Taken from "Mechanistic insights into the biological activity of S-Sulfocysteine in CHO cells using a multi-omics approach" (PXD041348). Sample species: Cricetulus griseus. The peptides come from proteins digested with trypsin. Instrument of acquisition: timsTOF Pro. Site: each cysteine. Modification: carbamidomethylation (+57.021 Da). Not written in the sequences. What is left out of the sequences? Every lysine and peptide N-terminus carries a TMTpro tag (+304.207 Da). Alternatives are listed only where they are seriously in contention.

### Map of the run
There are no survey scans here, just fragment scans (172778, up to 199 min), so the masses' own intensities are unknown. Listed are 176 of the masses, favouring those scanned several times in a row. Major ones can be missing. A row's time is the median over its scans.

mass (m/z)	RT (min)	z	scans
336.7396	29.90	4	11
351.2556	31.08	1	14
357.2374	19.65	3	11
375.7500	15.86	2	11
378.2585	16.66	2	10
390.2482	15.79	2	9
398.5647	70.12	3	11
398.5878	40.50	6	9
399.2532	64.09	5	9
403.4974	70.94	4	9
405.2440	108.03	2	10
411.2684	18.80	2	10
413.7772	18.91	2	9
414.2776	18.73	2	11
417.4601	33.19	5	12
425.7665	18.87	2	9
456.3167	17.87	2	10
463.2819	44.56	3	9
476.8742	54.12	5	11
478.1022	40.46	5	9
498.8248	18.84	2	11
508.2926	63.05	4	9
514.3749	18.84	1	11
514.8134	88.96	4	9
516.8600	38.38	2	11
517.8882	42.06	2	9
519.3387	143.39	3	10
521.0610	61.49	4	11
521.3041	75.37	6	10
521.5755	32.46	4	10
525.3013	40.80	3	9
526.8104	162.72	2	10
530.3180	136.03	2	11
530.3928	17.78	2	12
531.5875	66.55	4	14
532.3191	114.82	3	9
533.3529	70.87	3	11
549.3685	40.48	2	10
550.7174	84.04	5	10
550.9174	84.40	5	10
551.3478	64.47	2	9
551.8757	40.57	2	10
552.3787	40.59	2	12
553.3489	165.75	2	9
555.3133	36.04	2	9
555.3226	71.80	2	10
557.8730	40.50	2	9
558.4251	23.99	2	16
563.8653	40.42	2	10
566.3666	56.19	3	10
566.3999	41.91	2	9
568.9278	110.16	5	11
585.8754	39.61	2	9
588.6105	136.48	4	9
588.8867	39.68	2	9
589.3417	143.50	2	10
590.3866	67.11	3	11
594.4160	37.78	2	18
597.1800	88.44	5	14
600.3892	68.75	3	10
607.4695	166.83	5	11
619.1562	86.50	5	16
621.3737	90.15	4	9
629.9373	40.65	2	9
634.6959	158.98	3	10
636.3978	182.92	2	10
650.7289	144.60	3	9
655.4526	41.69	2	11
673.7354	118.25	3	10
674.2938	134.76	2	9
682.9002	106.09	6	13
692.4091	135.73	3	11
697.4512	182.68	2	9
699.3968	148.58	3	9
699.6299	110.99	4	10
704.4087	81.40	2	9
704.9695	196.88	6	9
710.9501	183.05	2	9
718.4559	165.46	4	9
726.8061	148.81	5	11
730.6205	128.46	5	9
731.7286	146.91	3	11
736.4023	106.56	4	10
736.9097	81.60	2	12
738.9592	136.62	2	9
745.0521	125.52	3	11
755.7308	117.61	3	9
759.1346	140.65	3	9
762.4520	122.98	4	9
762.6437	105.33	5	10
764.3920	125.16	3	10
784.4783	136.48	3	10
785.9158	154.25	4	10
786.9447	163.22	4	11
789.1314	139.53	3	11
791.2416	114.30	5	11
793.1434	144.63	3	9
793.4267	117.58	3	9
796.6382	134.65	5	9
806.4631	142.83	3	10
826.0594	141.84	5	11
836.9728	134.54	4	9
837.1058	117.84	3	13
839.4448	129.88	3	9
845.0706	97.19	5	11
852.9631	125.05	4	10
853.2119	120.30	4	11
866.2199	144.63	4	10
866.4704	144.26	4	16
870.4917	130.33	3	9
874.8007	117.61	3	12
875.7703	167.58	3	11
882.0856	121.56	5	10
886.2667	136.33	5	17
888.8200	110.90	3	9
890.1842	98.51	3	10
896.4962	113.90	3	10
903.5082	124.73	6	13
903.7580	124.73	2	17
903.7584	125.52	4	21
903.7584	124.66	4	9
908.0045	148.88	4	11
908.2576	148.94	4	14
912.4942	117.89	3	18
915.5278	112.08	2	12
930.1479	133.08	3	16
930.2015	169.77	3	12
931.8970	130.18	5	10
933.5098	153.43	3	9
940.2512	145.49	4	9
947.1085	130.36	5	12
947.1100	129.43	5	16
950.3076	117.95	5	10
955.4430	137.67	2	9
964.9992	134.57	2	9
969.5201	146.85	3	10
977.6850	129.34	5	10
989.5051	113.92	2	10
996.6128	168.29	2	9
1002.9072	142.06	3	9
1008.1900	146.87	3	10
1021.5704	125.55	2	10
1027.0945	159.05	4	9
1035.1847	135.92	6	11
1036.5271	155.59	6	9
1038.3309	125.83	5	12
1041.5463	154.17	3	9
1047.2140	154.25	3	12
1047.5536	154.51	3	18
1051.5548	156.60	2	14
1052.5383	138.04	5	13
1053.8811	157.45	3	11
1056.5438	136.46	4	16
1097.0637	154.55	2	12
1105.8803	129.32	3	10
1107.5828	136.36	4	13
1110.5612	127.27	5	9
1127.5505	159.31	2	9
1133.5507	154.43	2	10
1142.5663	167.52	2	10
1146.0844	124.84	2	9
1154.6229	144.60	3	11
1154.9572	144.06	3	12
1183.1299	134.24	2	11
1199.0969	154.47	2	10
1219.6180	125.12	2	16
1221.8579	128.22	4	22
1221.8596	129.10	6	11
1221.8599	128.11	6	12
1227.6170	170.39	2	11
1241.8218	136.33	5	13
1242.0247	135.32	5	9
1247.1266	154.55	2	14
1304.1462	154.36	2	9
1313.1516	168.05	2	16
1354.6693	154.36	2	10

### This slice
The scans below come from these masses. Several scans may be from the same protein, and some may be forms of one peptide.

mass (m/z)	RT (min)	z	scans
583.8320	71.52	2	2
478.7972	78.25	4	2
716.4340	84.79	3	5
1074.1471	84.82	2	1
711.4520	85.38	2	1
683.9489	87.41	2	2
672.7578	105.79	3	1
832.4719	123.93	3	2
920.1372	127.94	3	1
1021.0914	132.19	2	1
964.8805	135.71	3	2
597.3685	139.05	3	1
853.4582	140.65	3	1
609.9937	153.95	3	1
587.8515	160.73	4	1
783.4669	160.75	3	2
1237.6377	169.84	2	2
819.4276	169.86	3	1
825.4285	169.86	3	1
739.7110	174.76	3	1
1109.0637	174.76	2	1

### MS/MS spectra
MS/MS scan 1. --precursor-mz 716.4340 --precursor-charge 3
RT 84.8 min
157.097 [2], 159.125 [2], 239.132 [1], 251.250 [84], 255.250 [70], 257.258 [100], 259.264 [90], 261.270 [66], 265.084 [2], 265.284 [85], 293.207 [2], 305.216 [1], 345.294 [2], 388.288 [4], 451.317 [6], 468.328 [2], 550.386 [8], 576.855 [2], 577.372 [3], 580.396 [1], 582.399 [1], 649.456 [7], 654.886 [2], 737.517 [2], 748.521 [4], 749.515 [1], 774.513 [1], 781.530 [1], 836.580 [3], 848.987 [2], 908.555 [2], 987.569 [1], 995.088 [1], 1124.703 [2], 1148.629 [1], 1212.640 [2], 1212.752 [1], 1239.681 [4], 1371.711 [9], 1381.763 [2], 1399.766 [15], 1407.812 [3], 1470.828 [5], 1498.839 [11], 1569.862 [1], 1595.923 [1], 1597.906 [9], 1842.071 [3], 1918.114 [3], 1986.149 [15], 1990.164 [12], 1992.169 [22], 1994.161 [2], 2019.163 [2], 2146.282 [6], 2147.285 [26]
Leading candidate: KVVGCSCVVVK
Confidence: 0.90
From: 40S ribosomal protein S12 (Rps12, A0A061IHI0)
Peak assignments: y1 at 451.317; y2 at 550.386; y3 at 649.456; y4 at 748.521; y5 at 908.555; y8 at 1212.640; b1 at 737.517; b2 at 836.580; b3++ at 468.328; b5++ at 576.855; b7 at 1399.766; b8 at 1498.839; b9 at 1597.906; b10++ at 848.987; b7-H2O at 1381.763; precursor at 2147.285; whole tag at 305.216

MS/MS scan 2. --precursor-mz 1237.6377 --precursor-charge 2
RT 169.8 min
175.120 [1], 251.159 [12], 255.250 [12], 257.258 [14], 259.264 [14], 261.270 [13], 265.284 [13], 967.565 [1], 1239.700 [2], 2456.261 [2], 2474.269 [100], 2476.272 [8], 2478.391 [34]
Leading candidate: TQGNVFATDAILATLMSCTR
Confidence: 0.60
From: Eukaryotic translation initiation factor 3 subunit D (Eif3d, A0A061IEG5), if the peptide is right
Peak assignments: y1 at 175.120; precursor at 2474.269

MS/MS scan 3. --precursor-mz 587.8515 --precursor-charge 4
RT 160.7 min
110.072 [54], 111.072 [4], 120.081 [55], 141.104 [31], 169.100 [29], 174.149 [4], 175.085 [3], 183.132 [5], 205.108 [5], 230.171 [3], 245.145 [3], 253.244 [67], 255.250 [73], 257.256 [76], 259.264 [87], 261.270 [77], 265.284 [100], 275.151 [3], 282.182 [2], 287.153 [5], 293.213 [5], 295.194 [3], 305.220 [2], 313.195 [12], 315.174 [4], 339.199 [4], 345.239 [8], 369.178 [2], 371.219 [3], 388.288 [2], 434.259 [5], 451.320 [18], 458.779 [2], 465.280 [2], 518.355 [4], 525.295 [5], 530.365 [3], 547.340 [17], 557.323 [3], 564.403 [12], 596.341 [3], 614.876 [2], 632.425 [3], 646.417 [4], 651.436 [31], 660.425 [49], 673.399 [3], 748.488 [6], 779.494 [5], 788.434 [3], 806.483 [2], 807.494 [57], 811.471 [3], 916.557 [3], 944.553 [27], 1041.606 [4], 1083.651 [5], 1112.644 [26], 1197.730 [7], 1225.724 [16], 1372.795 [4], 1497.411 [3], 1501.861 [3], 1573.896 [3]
Leading candidate: ELLFHPALFEVPSLK
Confidence: 0.99
From: Nuclear receptor-binding protein (Nrbp1, A0A8C2LAY6)
Peak assignments: y1 at 451.320; y2 at 564.403; y3 at 651.436; y4 at 748.488; b1 at 434.259; b2 at 547.340; b3 at 660.425; b4 at 807.494; b5 at 944.553; b6 at 1041.606; b7 at 1112.644; b8 at 1225.724; b9 at 1372.795; a3 at 632.425; a4 at 779.494; a5 at 916.557; a8 at 1197.730; int(PAL) at 282.182; immonium H at 110.072; immonium F at 120.081

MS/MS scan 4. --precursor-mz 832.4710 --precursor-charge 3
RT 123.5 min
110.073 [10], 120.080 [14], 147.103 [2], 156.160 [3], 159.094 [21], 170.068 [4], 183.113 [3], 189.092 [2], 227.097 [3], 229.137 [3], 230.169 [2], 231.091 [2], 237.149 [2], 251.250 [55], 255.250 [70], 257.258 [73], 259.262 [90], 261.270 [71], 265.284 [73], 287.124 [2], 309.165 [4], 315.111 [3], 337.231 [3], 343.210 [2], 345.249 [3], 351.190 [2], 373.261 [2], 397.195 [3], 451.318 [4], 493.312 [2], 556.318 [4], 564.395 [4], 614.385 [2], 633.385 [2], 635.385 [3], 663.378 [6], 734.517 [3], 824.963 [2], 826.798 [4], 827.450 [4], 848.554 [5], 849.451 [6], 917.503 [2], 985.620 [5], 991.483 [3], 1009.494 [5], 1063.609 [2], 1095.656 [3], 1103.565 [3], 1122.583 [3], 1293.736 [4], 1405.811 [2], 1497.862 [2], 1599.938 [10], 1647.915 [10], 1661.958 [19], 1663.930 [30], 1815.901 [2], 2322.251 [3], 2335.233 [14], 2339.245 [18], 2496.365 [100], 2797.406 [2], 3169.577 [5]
Leading candidate: NLTCDTIFIQHNGLIK
Confidence: 0.90
From: Nuclear receptor-binding protein (Nrbp1, A0A8C2LAY6)
Peak assignments: y1 at 451.318; y2 at 564.395; y4 at 734.517; y5 at 848.554; y6 at 985.620; y6++ at 493.312; b3 at 633.385; b6 at 1009.494; b7 at 1122.583; b6-H2O at 991.483; precursor-NH3+++ at 826.798; immonium H at 110.073; immonium F at 120.080

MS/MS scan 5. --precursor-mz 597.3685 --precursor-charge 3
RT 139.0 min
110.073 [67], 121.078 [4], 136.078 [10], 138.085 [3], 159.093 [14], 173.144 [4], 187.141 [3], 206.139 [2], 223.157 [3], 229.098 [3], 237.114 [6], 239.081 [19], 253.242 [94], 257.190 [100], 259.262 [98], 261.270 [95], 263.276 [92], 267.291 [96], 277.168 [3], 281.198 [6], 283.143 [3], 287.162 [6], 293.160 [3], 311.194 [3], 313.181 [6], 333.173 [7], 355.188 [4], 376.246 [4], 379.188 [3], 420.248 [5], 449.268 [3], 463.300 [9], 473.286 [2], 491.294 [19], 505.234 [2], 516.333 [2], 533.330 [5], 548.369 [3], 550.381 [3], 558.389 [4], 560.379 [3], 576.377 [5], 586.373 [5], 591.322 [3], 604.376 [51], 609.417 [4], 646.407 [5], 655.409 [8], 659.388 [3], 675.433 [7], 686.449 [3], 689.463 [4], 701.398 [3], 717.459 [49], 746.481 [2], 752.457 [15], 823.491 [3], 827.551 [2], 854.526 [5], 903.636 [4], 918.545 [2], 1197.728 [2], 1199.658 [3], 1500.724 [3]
Leading candidate: WLIHLAPGFK
Confidence: 0.99
From: UPF0696 protein C11orf68 homolog (CUNH11orf68, A0A3L7HYL3)
Peak assignments: y3 at 655.409; y4 at 752.457; y5 at 823.491; b1 at 491.294; b2 at 604.376; b3 at 717.459; b4 at 854.526; b2-H2O at 586.373; a1 at 463.300; a2 at 576.377; a3 at 689.463; immonium H at 110.073; immonium W at 159.093

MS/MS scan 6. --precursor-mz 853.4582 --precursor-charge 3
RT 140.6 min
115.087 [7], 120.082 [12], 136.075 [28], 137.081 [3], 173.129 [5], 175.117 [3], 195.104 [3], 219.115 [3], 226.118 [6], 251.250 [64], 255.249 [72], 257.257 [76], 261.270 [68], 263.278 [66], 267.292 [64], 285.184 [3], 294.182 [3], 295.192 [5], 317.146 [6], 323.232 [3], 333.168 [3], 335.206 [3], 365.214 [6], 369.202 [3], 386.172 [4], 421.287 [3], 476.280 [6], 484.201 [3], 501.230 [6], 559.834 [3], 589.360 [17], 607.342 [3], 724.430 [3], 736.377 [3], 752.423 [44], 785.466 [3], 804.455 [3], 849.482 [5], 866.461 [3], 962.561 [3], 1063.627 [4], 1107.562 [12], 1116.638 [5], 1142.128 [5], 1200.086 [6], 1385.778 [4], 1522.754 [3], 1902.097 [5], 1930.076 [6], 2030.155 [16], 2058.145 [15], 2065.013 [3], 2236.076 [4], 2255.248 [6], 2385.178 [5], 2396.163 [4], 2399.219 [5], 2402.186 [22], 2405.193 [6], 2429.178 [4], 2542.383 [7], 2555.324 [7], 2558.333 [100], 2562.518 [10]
Leading candidate: NGIYPLTAFGLPRPQQPQQE
Confidence: 0.99
From: Nuclear receptor-binding protein (Nrbp1, A0A8C2LAY6)
Peak assignments: y4 at 501.230; y9 at 1107.562; b2 at 476.280; b3 at 589.360; b4 at 752.423; b5 at 849.482; b6 at 962.561; b7 at 1063.627; b15 at 1930.076; b16 at 2058.145; b18++ at 1142.128; y3-H2O at 386.172; y4-NH3 at 484.201; b8-H2O at 1116.638; a4 at 724.430; a15 at 1902.097; a16 at 2030.155; immonium F at 120.082; immonium Y at 136.075

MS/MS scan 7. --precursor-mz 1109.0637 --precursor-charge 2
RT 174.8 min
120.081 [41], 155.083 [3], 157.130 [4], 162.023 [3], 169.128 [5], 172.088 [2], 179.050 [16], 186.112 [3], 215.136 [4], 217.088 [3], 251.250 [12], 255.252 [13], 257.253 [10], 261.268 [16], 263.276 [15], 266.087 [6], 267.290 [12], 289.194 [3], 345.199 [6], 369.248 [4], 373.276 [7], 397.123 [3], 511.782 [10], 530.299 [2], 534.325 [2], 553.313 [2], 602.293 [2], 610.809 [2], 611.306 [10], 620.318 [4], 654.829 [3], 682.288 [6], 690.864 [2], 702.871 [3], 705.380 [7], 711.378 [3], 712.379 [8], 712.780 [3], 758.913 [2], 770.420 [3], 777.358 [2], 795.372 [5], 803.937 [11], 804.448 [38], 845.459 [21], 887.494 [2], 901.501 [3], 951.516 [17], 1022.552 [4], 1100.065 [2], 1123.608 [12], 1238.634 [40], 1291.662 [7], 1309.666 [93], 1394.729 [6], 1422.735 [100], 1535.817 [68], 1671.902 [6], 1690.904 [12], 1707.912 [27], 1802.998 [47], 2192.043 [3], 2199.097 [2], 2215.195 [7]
Leading candidate: TQGNVFATDAILATLMSC
Confidence: 0.99
From: Eukaryotic translation initiation factor 3 subunit D (Eif3d, A0A061IEG5)
Peak assignments: y1 at 179.050; y3 at 397.123; y6 at 682.288; y7 at 795.372; b2 at 534.325; b4 at 705.380; b5 at 804.448; b6 at 951.516; b7 at 1022.552; b8 at 1123.608; b9 at 1238.634; b10 at 1309.666; b11 at 1422.735; b12 at 1535.817; b14 at 1707.912; y7-H2O at 777.358; b10-H2O at 1291.662; b14-NH3 at 1690.904; b15-H2O at 1802.998; precursor-H2O++ at 1100.065; int(TL) at 215.136; int(AILA) at 369.248; immonium F at 120.081

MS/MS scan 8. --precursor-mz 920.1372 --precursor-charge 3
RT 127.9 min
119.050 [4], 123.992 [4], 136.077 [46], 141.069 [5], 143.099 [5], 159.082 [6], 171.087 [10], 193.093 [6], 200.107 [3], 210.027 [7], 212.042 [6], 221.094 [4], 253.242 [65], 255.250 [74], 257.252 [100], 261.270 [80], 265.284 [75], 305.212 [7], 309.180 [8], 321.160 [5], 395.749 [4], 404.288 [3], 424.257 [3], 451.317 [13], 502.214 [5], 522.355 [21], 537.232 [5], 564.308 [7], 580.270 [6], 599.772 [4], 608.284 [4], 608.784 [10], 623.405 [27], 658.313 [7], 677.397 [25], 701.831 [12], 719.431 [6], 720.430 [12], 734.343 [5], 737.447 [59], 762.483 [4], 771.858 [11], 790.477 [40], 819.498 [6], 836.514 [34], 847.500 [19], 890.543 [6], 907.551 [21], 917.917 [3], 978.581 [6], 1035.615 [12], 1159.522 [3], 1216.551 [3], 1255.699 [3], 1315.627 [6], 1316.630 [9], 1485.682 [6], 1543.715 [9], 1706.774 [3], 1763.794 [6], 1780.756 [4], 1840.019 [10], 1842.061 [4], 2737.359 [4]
Leading candidate: unknown

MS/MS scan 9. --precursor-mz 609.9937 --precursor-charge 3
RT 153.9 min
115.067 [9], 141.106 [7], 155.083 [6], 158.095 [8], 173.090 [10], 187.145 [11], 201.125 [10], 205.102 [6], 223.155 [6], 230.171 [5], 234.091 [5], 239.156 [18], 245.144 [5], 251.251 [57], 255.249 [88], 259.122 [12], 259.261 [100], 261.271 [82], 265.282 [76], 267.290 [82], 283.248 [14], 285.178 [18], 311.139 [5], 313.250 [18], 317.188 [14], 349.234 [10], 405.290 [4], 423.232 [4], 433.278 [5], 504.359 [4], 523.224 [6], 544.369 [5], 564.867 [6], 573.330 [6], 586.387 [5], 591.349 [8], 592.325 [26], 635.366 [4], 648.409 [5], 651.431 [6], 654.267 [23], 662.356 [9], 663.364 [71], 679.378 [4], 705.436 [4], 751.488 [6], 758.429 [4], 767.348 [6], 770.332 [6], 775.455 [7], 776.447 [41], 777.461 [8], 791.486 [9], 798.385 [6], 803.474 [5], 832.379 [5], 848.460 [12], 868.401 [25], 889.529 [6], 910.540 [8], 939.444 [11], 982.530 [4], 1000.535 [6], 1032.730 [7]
Leading candidate: ATDAILATLMSCTR
Confidence: 0.99
From: Eukaryotic translation initiation factor 3 subunit D (Eif3d, A0A061IEG5)
Peak assignments: y4 at 523.224; y5 at 654.267; y6 at 767.348; y7 at 868.401; y8 at 939.444; b3 at 592.325; b4 at 663.364; b5 at 776.447; b6 at 889.529; y1-NH3 at 158.095; b5-H2O at 758.429; a4 at 635.366

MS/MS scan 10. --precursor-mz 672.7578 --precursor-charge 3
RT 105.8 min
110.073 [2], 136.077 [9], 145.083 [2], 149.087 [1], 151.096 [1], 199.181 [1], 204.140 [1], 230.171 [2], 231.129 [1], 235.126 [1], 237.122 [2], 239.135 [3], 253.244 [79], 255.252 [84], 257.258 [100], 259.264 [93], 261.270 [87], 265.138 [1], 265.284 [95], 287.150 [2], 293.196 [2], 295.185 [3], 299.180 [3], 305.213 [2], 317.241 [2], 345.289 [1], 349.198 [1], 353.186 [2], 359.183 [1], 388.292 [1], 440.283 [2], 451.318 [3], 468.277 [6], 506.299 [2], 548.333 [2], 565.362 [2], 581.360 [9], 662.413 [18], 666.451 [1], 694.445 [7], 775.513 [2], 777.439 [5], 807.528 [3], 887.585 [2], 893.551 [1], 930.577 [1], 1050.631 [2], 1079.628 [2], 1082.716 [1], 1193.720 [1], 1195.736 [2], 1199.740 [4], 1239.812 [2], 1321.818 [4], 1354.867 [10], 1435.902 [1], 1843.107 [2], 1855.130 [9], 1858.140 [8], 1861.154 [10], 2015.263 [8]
Leading candidate: YLILKDPNK
Confidence: 0.90
From: Eukaryotic translation initiation factor 3 subunit D (Eif3d, A0A061IEG5)
Peak assignments: y1 at 451.318; y2 at 565.362; y3 at 662.413; y4 at 777.439; y7 at 1435.902; b1 at 468.277; b2 at 581.360; b3 at 694.445; b4 at 807.528; b6 at 1354.867; y2-NH3 at 548.333; a1 at 440.283; a3 at 666.451; immonium Y at 136.077; whole tag at 305.213

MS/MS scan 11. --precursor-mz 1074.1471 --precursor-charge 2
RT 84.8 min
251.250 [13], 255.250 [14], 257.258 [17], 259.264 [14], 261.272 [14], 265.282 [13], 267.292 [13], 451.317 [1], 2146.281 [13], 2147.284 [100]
Leading candidate: KVVGCSCVVVK
Confidence: 0.60
From: 40S ribosomal protein S12 (Rps12, A0A061IHI0), if the peptide is right
Peak assignments: y1 at 451.317; precursor at 2147.284

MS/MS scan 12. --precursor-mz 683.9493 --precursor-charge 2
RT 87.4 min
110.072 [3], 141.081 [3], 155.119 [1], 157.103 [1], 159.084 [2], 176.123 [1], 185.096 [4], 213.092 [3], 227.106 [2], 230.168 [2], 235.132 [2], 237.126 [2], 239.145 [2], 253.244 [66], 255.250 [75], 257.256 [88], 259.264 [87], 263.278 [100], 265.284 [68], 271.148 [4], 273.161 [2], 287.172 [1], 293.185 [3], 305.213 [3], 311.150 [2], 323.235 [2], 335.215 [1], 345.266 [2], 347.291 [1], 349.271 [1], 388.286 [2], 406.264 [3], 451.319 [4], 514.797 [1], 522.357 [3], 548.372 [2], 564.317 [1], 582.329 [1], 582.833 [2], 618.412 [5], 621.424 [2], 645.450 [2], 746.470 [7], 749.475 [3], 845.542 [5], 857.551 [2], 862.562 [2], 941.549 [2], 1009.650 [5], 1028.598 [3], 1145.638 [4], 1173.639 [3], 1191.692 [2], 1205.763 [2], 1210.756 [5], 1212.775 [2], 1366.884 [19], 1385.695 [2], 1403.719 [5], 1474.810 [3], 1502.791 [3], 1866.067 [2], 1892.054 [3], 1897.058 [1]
Leading candidate: TVIQVAK
Confidence: 0.90
From: Chitinase domain-containing protein 1 (H671_3g9873, A0A061IEN5)
Peak assignments: y1 at 451.319; y2 at 522.357; y3 at 621.424; y4 at 749.475; y5 at 862.562; b1 at 406.264; b3 at 618.412; b4 at 746.470; b5 at 845.542; precursor at 1366.884; whole tag at 305.213

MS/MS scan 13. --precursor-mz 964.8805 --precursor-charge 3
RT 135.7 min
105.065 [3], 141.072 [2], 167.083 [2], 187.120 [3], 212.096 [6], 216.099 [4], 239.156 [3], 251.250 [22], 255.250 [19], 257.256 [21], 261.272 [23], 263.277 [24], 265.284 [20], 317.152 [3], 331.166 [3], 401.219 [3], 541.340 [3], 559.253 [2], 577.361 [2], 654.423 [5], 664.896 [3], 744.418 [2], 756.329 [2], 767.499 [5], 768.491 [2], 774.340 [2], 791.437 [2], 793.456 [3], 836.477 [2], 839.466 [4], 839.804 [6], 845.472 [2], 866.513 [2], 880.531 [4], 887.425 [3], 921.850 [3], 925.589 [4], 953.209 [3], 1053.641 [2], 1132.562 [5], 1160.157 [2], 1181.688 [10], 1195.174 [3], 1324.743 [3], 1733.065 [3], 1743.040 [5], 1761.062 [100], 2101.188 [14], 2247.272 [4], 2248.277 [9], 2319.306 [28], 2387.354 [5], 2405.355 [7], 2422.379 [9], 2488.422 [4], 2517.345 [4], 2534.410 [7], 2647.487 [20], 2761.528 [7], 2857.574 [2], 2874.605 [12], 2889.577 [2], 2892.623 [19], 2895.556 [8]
Leading candidate: HVILGTQQFKPNEFASQINL
Confidence: 0.99
From: Eukaryotic translation initiation factor 3 subunit D (Eif3d, A0A061IEG5)
Peak assignments: y10 at 1132.562; b2 at 541.340; b3 at 654.423; b4 at 767.499; b6 at 925.589; b7 at 1053.641; b8 at 1181.688; b9++ at 664.896; b10 at 1761.062; b13 at 2101.188; b14 at 2248.277; b15 at 2319.306; b15++ at 1160.157; b17 at 2534.410; b18 at 2647.487; b19 at 2761.528; b10-H2O at 1743.040; b16-NH3++ at 1195.174; b17-NH3 at 2517.345; a10 at 1733.065; precursor at 2892.623; int(SQ) at 216.099; int(PNEFA) at 559.253

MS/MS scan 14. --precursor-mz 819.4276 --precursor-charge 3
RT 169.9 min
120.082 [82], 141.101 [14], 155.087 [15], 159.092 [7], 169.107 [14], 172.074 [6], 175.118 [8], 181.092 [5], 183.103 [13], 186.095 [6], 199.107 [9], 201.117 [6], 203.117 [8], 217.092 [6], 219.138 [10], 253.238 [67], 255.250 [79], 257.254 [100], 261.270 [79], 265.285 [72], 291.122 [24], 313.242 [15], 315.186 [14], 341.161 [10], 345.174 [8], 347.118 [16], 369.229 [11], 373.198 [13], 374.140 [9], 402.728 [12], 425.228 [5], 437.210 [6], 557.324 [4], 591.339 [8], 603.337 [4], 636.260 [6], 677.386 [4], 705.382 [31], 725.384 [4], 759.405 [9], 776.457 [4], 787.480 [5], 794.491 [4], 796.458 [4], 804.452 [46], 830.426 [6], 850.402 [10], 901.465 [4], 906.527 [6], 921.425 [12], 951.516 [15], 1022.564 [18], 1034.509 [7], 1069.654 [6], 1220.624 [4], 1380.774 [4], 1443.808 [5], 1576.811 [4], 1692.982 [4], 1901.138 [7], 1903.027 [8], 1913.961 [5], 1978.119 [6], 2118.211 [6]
Leading candidate: TQGNVFATDAILATLMSCT(-18.01)R
Confidence: 0.50
Alternative assignments: TQGNVFATDAILATLMS(-18.01)CTR (prob. 0.30); TQGNVFATDAILAT(-18.01)LMSCTR (prob. 0.05)
The site of the modification is ambiguous.
From: Eukaryotic translation initiation factor 3 subunit D (Eif3d, A0A061IEG5)
Peak assignments for the first candidate: y1 at 175.118; y5 at 636.260; y8 at 921.425; y9 at 1034.509; b3 at 591.339; b4 at 705.382; b5 at 804.452; b6 at 951.516; b7 at 1022.564; b9-H2O at 1220.624; a4 at 677.386; a5 at 776.457; immonium F at 120.082

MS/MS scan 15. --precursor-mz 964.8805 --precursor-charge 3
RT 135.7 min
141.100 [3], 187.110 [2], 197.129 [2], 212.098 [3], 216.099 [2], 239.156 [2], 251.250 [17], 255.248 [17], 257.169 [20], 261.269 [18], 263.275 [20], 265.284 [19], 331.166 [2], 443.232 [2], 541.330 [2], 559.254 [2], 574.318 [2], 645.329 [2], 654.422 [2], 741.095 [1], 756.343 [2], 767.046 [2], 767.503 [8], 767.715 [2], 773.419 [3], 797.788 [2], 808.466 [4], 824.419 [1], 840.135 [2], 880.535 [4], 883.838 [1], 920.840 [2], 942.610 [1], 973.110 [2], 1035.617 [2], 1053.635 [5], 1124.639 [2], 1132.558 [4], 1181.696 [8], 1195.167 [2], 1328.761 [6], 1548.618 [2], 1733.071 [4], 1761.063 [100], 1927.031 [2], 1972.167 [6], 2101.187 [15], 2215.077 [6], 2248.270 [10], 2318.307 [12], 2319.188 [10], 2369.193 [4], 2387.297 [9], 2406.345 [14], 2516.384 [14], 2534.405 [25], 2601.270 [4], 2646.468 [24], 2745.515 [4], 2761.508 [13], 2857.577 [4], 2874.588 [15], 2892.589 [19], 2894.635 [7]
The same precursor as scan 13 and at about the same time. The peaks in common include scan 13's b7, b8, b10, b13, b14, b17, b19 and y10.
Leading candidate: HVILGTQQFKPNEFASQINL
Confidence: 0.99
From: Eukaryotic translation initiation factor 3 subunit D (Eif3d, A0A061IEG5)
Peak assignments: y5 at 574.318; y10 at 1132.558; b3 at 654.422; b4 at 767.503; b7 at 1053.635; b8 at 1181.696; b9 at 1328.761; b10 at 1761.063; b12 at 1972.167; b13 at 2101.187; b14 at 2248.270; b14++ at 1124.639; b16 at 2406.345; b17 at 2534.405; b19 at 2761.508; b7-H2O at 1035.617; b16-NH3++ at 1195.167; b17-H2O at 2516.384; a10 at 1733.071; int(SQ) at 216.099; int(PNEFA) at 559.254

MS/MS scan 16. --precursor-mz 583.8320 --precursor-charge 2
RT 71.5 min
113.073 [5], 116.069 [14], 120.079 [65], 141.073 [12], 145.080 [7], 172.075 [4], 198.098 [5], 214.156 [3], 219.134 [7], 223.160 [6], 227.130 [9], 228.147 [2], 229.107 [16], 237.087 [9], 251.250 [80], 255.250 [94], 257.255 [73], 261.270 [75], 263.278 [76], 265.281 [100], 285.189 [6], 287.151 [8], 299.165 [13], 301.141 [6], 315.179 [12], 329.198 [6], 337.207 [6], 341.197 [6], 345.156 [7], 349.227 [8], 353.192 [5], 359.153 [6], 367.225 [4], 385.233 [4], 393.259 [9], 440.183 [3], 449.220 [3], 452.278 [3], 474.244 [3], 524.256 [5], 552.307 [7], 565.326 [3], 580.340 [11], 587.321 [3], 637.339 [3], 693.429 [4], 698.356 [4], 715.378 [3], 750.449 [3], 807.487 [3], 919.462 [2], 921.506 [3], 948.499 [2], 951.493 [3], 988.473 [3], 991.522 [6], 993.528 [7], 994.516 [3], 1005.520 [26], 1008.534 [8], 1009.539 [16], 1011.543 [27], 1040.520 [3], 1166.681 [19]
Leading candidate: FQLGGNAR
Confidence: 0.90
From: UPF0696 protein C11orf68 homolog (CUNH11orf68, A0A3L7HYL3)
Peak assignments: y5 at 474.244; y6 at 587.321; y7 at 715.378; b1 at 452.278; b2 at 580.340; b3 at 693.429; b4 at 750.449; b6 at 921.506; y5-NH3++ at 229.107; y7-NH3 at 698.356; immonium F at 120.079

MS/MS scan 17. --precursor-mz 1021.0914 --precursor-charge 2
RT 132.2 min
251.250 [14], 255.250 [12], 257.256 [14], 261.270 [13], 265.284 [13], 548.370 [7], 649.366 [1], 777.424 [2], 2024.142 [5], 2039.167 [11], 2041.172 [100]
Leading candidate: NMVQFNLQTLPK
Confidence: 0.90
From: Eukaryotic translation initiation factor 3 subunit D (Eif3d, A0A061IEG5)
Peak assignments: y2 at 548.370; b3 at 649.366; b4 at 777.424; precursor at 2041.172

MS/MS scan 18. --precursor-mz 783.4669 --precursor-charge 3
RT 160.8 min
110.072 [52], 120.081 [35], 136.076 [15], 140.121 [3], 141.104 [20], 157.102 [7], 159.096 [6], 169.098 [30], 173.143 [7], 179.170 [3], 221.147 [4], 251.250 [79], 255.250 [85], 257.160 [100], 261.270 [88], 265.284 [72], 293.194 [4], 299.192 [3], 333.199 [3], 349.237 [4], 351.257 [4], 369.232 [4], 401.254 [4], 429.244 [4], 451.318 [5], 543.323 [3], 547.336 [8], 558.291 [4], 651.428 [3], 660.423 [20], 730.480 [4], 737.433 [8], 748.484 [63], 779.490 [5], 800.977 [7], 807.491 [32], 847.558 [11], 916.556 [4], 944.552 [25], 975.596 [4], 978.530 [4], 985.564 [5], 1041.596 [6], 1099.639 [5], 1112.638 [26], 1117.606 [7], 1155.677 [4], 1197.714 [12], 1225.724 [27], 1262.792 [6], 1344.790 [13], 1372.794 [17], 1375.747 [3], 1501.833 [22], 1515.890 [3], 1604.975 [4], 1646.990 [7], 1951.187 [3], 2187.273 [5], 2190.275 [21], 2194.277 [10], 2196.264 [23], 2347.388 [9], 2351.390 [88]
Same neutral mass as scan 3, in a different charge state and at about the same time. The peaks in common include that scan's b5, b6, b7, b8, b9, y1, y3 and y4.
Leading candidate: ELLFHPALFEVPSLK
Confidence: 0.99
From: Nuclear receptor-binding protein (Nrbp1, A0A8C2LAY6)
Peak assignments: y1 at 451.318; y3 at 651.428; y4 at 748.484; y5 at 847.558; b2 at 547.336; b3 at 660.423; b4 at 807.491; b5 at 944.552; b6 at 1041.596; b7 at 1112.638; b8 at 1225.724; b9 at 1372.794; b10 at 1501.833; y4-H2O at 730.480; a5 at 916.556; a9 at 1344.790; int(PALFE) at 558.291; immonium H at 110.072; immonium F at 120.081

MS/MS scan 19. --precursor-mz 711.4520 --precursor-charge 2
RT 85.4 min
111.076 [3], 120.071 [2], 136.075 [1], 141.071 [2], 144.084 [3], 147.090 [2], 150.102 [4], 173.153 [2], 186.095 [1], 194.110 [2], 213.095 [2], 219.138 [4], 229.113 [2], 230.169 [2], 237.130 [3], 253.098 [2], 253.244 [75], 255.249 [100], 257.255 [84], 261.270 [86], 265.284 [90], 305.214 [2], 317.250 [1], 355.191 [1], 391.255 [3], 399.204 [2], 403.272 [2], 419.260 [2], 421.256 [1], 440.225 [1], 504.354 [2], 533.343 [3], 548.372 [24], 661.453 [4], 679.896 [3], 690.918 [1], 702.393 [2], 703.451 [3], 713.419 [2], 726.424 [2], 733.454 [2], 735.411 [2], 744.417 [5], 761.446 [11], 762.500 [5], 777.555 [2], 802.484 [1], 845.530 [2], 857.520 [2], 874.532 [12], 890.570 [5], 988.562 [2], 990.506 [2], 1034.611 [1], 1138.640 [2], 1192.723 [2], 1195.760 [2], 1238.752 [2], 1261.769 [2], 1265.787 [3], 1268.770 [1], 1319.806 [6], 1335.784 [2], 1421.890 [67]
Leading candidate: NLQTLPK
Confidence: 0.70
From: Eukaryotic translation initiation factor 3 subunit D (Eif3d, A0A061IEG5), if the peptide is right
Peak assignments: y2 at 548.372; y3 at 661.453; y4 at 762.500; y5 at 890.570; b1 at 419.260; b4 at 761.446; b5 at 874.532; b4-NH3 at 744.417; b5-NH3 at 857.520; a1 at 391.255; a2 at 504.354; a4 at 733.454; precursor at 1421.890; whole tag at 305.214

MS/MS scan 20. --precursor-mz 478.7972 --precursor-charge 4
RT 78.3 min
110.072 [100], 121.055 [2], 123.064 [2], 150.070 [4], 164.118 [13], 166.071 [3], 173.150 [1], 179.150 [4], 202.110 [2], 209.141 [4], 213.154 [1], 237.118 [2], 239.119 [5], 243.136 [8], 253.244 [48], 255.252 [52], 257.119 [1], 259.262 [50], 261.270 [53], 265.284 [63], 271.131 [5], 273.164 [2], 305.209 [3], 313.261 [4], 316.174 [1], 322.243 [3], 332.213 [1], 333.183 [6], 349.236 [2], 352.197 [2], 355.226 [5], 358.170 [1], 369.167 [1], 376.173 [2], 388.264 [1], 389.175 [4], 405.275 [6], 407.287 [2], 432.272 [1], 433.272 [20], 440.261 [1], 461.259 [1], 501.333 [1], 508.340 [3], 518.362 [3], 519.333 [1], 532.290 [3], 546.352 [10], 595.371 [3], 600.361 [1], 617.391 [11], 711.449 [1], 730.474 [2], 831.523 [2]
Leading candidate: QLAITHHVLSGK
Confidence: 0.99
From: UPF0696 protein C11orf68 homolog (CUNH11orf68, A0A3L7HYL3)
Peak assignments: y2 at 508.340; y3 at 595.371; b1 at 433.272; b2 at 546.352; b3 at 617.391; b4 at 730.474; b5 at 831.523; b3-NH3 at 600.361; a1 at 405.275; a2 at 518.362; int(ITH) at 352.197; int(THH) at 376.173; immonium H at 110.072

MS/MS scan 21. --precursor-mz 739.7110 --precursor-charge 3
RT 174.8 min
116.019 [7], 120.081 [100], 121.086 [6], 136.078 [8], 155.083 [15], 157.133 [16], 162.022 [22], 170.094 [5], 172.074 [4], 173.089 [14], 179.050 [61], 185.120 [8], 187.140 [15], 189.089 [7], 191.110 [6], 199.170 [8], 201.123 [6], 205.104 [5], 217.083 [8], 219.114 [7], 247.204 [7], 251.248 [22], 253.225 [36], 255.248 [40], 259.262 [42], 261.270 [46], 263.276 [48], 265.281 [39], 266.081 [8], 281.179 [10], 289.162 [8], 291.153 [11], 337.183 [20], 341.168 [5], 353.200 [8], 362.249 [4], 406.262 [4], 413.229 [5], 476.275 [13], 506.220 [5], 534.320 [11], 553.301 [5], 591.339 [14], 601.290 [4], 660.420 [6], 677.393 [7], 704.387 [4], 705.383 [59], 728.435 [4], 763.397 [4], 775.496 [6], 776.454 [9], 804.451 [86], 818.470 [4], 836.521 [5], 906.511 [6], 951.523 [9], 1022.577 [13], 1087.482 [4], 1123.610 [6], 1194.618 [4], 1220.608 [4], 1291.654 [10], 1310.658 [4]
Same neutral mass as scan 7, at another charge and at about the same time. Recurring here: that scan's b2, b4, b5, b6, b8 and y1.
Leading candidate: TQGNVFATDAILATLMSC
Confidence: 0.99
From: Eukaryotic translation initiation factor 3 subunit D (Eif3d, A0A061IEG5)
Peak assignments: y1 at 179.050; y2 at 266.081; b1 at 406.262; b2 at 534.320; b3 at 591.339; b4 at 705.383; b5 at 804.451; b6 at 951.523; b7 at 1022.577; b8 at 1123.610; b9-H2O at 1220.608; b10-H2O at 1291.654; a4 at 677.393; a5 at 776.454; immonium F at 120.081; immonium F 13C at 121.086

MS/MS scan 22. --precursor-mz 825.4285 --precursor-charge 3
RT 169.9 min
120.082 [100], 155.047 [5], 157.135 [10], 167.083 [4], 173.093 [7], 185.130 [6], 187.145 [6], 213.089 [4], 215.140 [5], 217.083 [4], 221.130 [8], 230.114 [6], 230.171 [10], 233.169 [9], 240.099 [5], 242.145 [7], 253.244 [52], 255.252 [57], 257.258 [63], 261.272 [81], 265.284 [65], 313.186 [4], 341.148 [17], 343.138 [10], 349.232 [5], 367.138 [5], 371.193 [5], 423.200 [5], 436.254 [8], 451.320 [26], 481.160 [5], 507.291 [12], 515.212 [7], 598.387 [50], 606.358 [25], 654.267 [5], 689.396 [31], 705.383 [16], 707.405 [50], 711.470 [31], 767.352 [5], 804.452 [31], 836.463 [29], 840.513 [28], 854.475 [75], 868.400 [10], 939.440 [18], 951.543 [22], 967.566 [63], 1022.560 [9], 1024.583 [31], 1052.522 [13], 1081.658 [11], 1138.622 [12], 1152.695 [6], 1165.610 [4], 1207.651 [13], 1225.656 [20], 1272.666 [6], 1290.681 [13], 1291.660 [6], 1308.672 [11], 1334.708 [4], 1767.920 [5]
Against scan 7, this peptide measures about 257.15 Da heavier. The peaks in common include scan 7's b4, b5 and b7. Moved by the same mass: scan 7's y3 to 654.267 (y5 here), y6 to 939.440 (y8 here), y7 to 1052.522 (y9 here).
Leading candidate: TQGNVFATDAILATLMSCTR
Confidence: 0.90
From: Eukaryotic translation initiation factor 3 subunit D (Eif3d, A0A061IEG5)
Peak assignments: y5 at 654.267; y6 at 767.352; y7 at 868.400; y8 at 939.440; y9 at 1052.522; y10 at 1165.610; b4 at 705.383; b5 at 804.452; b7 at 1022.560; b10-H2O at 1291.660; immonium F at 120.082

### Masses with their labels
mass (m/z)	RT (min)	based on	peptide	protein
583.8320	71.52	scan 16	FQLGGNAR	CUNH11orf68
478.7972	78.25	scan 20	QLAITHHVLSGK	CUNH11orf68
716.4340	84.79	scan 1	KVVGCSCVVVK	Rps12
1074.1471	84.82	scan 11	KVVGCSCVVVK (uncertain)	Rps12, if the peptide is right
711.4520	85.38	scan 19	NLQTLPK (uncertain)	Eif3d, if the peptide is right
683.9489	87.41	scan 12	TVIQVAK	Chitinase domain-containing protein 1 (A0A061IEN5)
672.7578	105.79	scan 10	YLILKDPNK	Eif3d
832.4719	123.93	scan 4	NLTCDTIFIQHNGLIK	Nrbp1
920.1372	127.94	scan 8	unlabelled	-
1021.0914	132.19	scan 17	NMVQFNLQTLPK	Eif3d
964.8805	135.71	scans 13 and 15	HVILGTQQFKPNEFASQINL	Eif3d
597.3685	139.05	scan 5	WLIHLAPGFK	CUNH11orf68
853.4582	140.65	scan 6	NGIYPLTAFGLPRPQQPQQE	Nrbp1
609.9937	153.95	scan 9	ATDAILATLMSCTR	Eif3d
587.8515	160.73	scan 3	ELLFHPALFEVPSLK	Nrbp1
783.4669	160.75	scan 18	ELLFHPALFEVPSLK	Nrbp1
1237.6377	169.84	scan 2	TQGNVFATDAILATLMSCTR (uncertain)	Eif3d, if the peptide is right
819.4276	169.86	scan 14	TQGNVFATDAILATLMSCT(-18.01)R (site uncertain)	Eif3d
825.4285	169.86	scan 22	TQGNVFATDAILATLMSCTR	Eif3d
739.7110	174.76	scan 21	TQGNVFATDAILATLMSC	Eif3d
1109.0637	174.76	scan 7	TQGNVFATDAILATLMSC	Eif3d

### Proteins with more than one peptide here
- Scans 3, 4, 6 and 18: 3 peptides of Nuclear receptor-binding protein (Nrbp1, A0A8C2LAY6). These scans cover residues 202-217, 328-342 and 407-426 of its 543 residues.
- Scans 5, 16 and 20: 3 peptides of UPF0696 protein C11orf68 homolog (CUNH11orf68, A0A3L7HYL3). These scans cover residues 158-179 and 271-278 of its 292 residues.
- Scans 7, 9, 10, 13, 14, 15, 17, 21 and 22: 6 peptides of Eukaryotic translation initiation factor 3 subunit D (Eif3d, A0A061IEG5). These scans cover residues 113-124, 241-260, 463-482 and 506-514 of its 548 residues. Scans 2 and 19 may belong here too.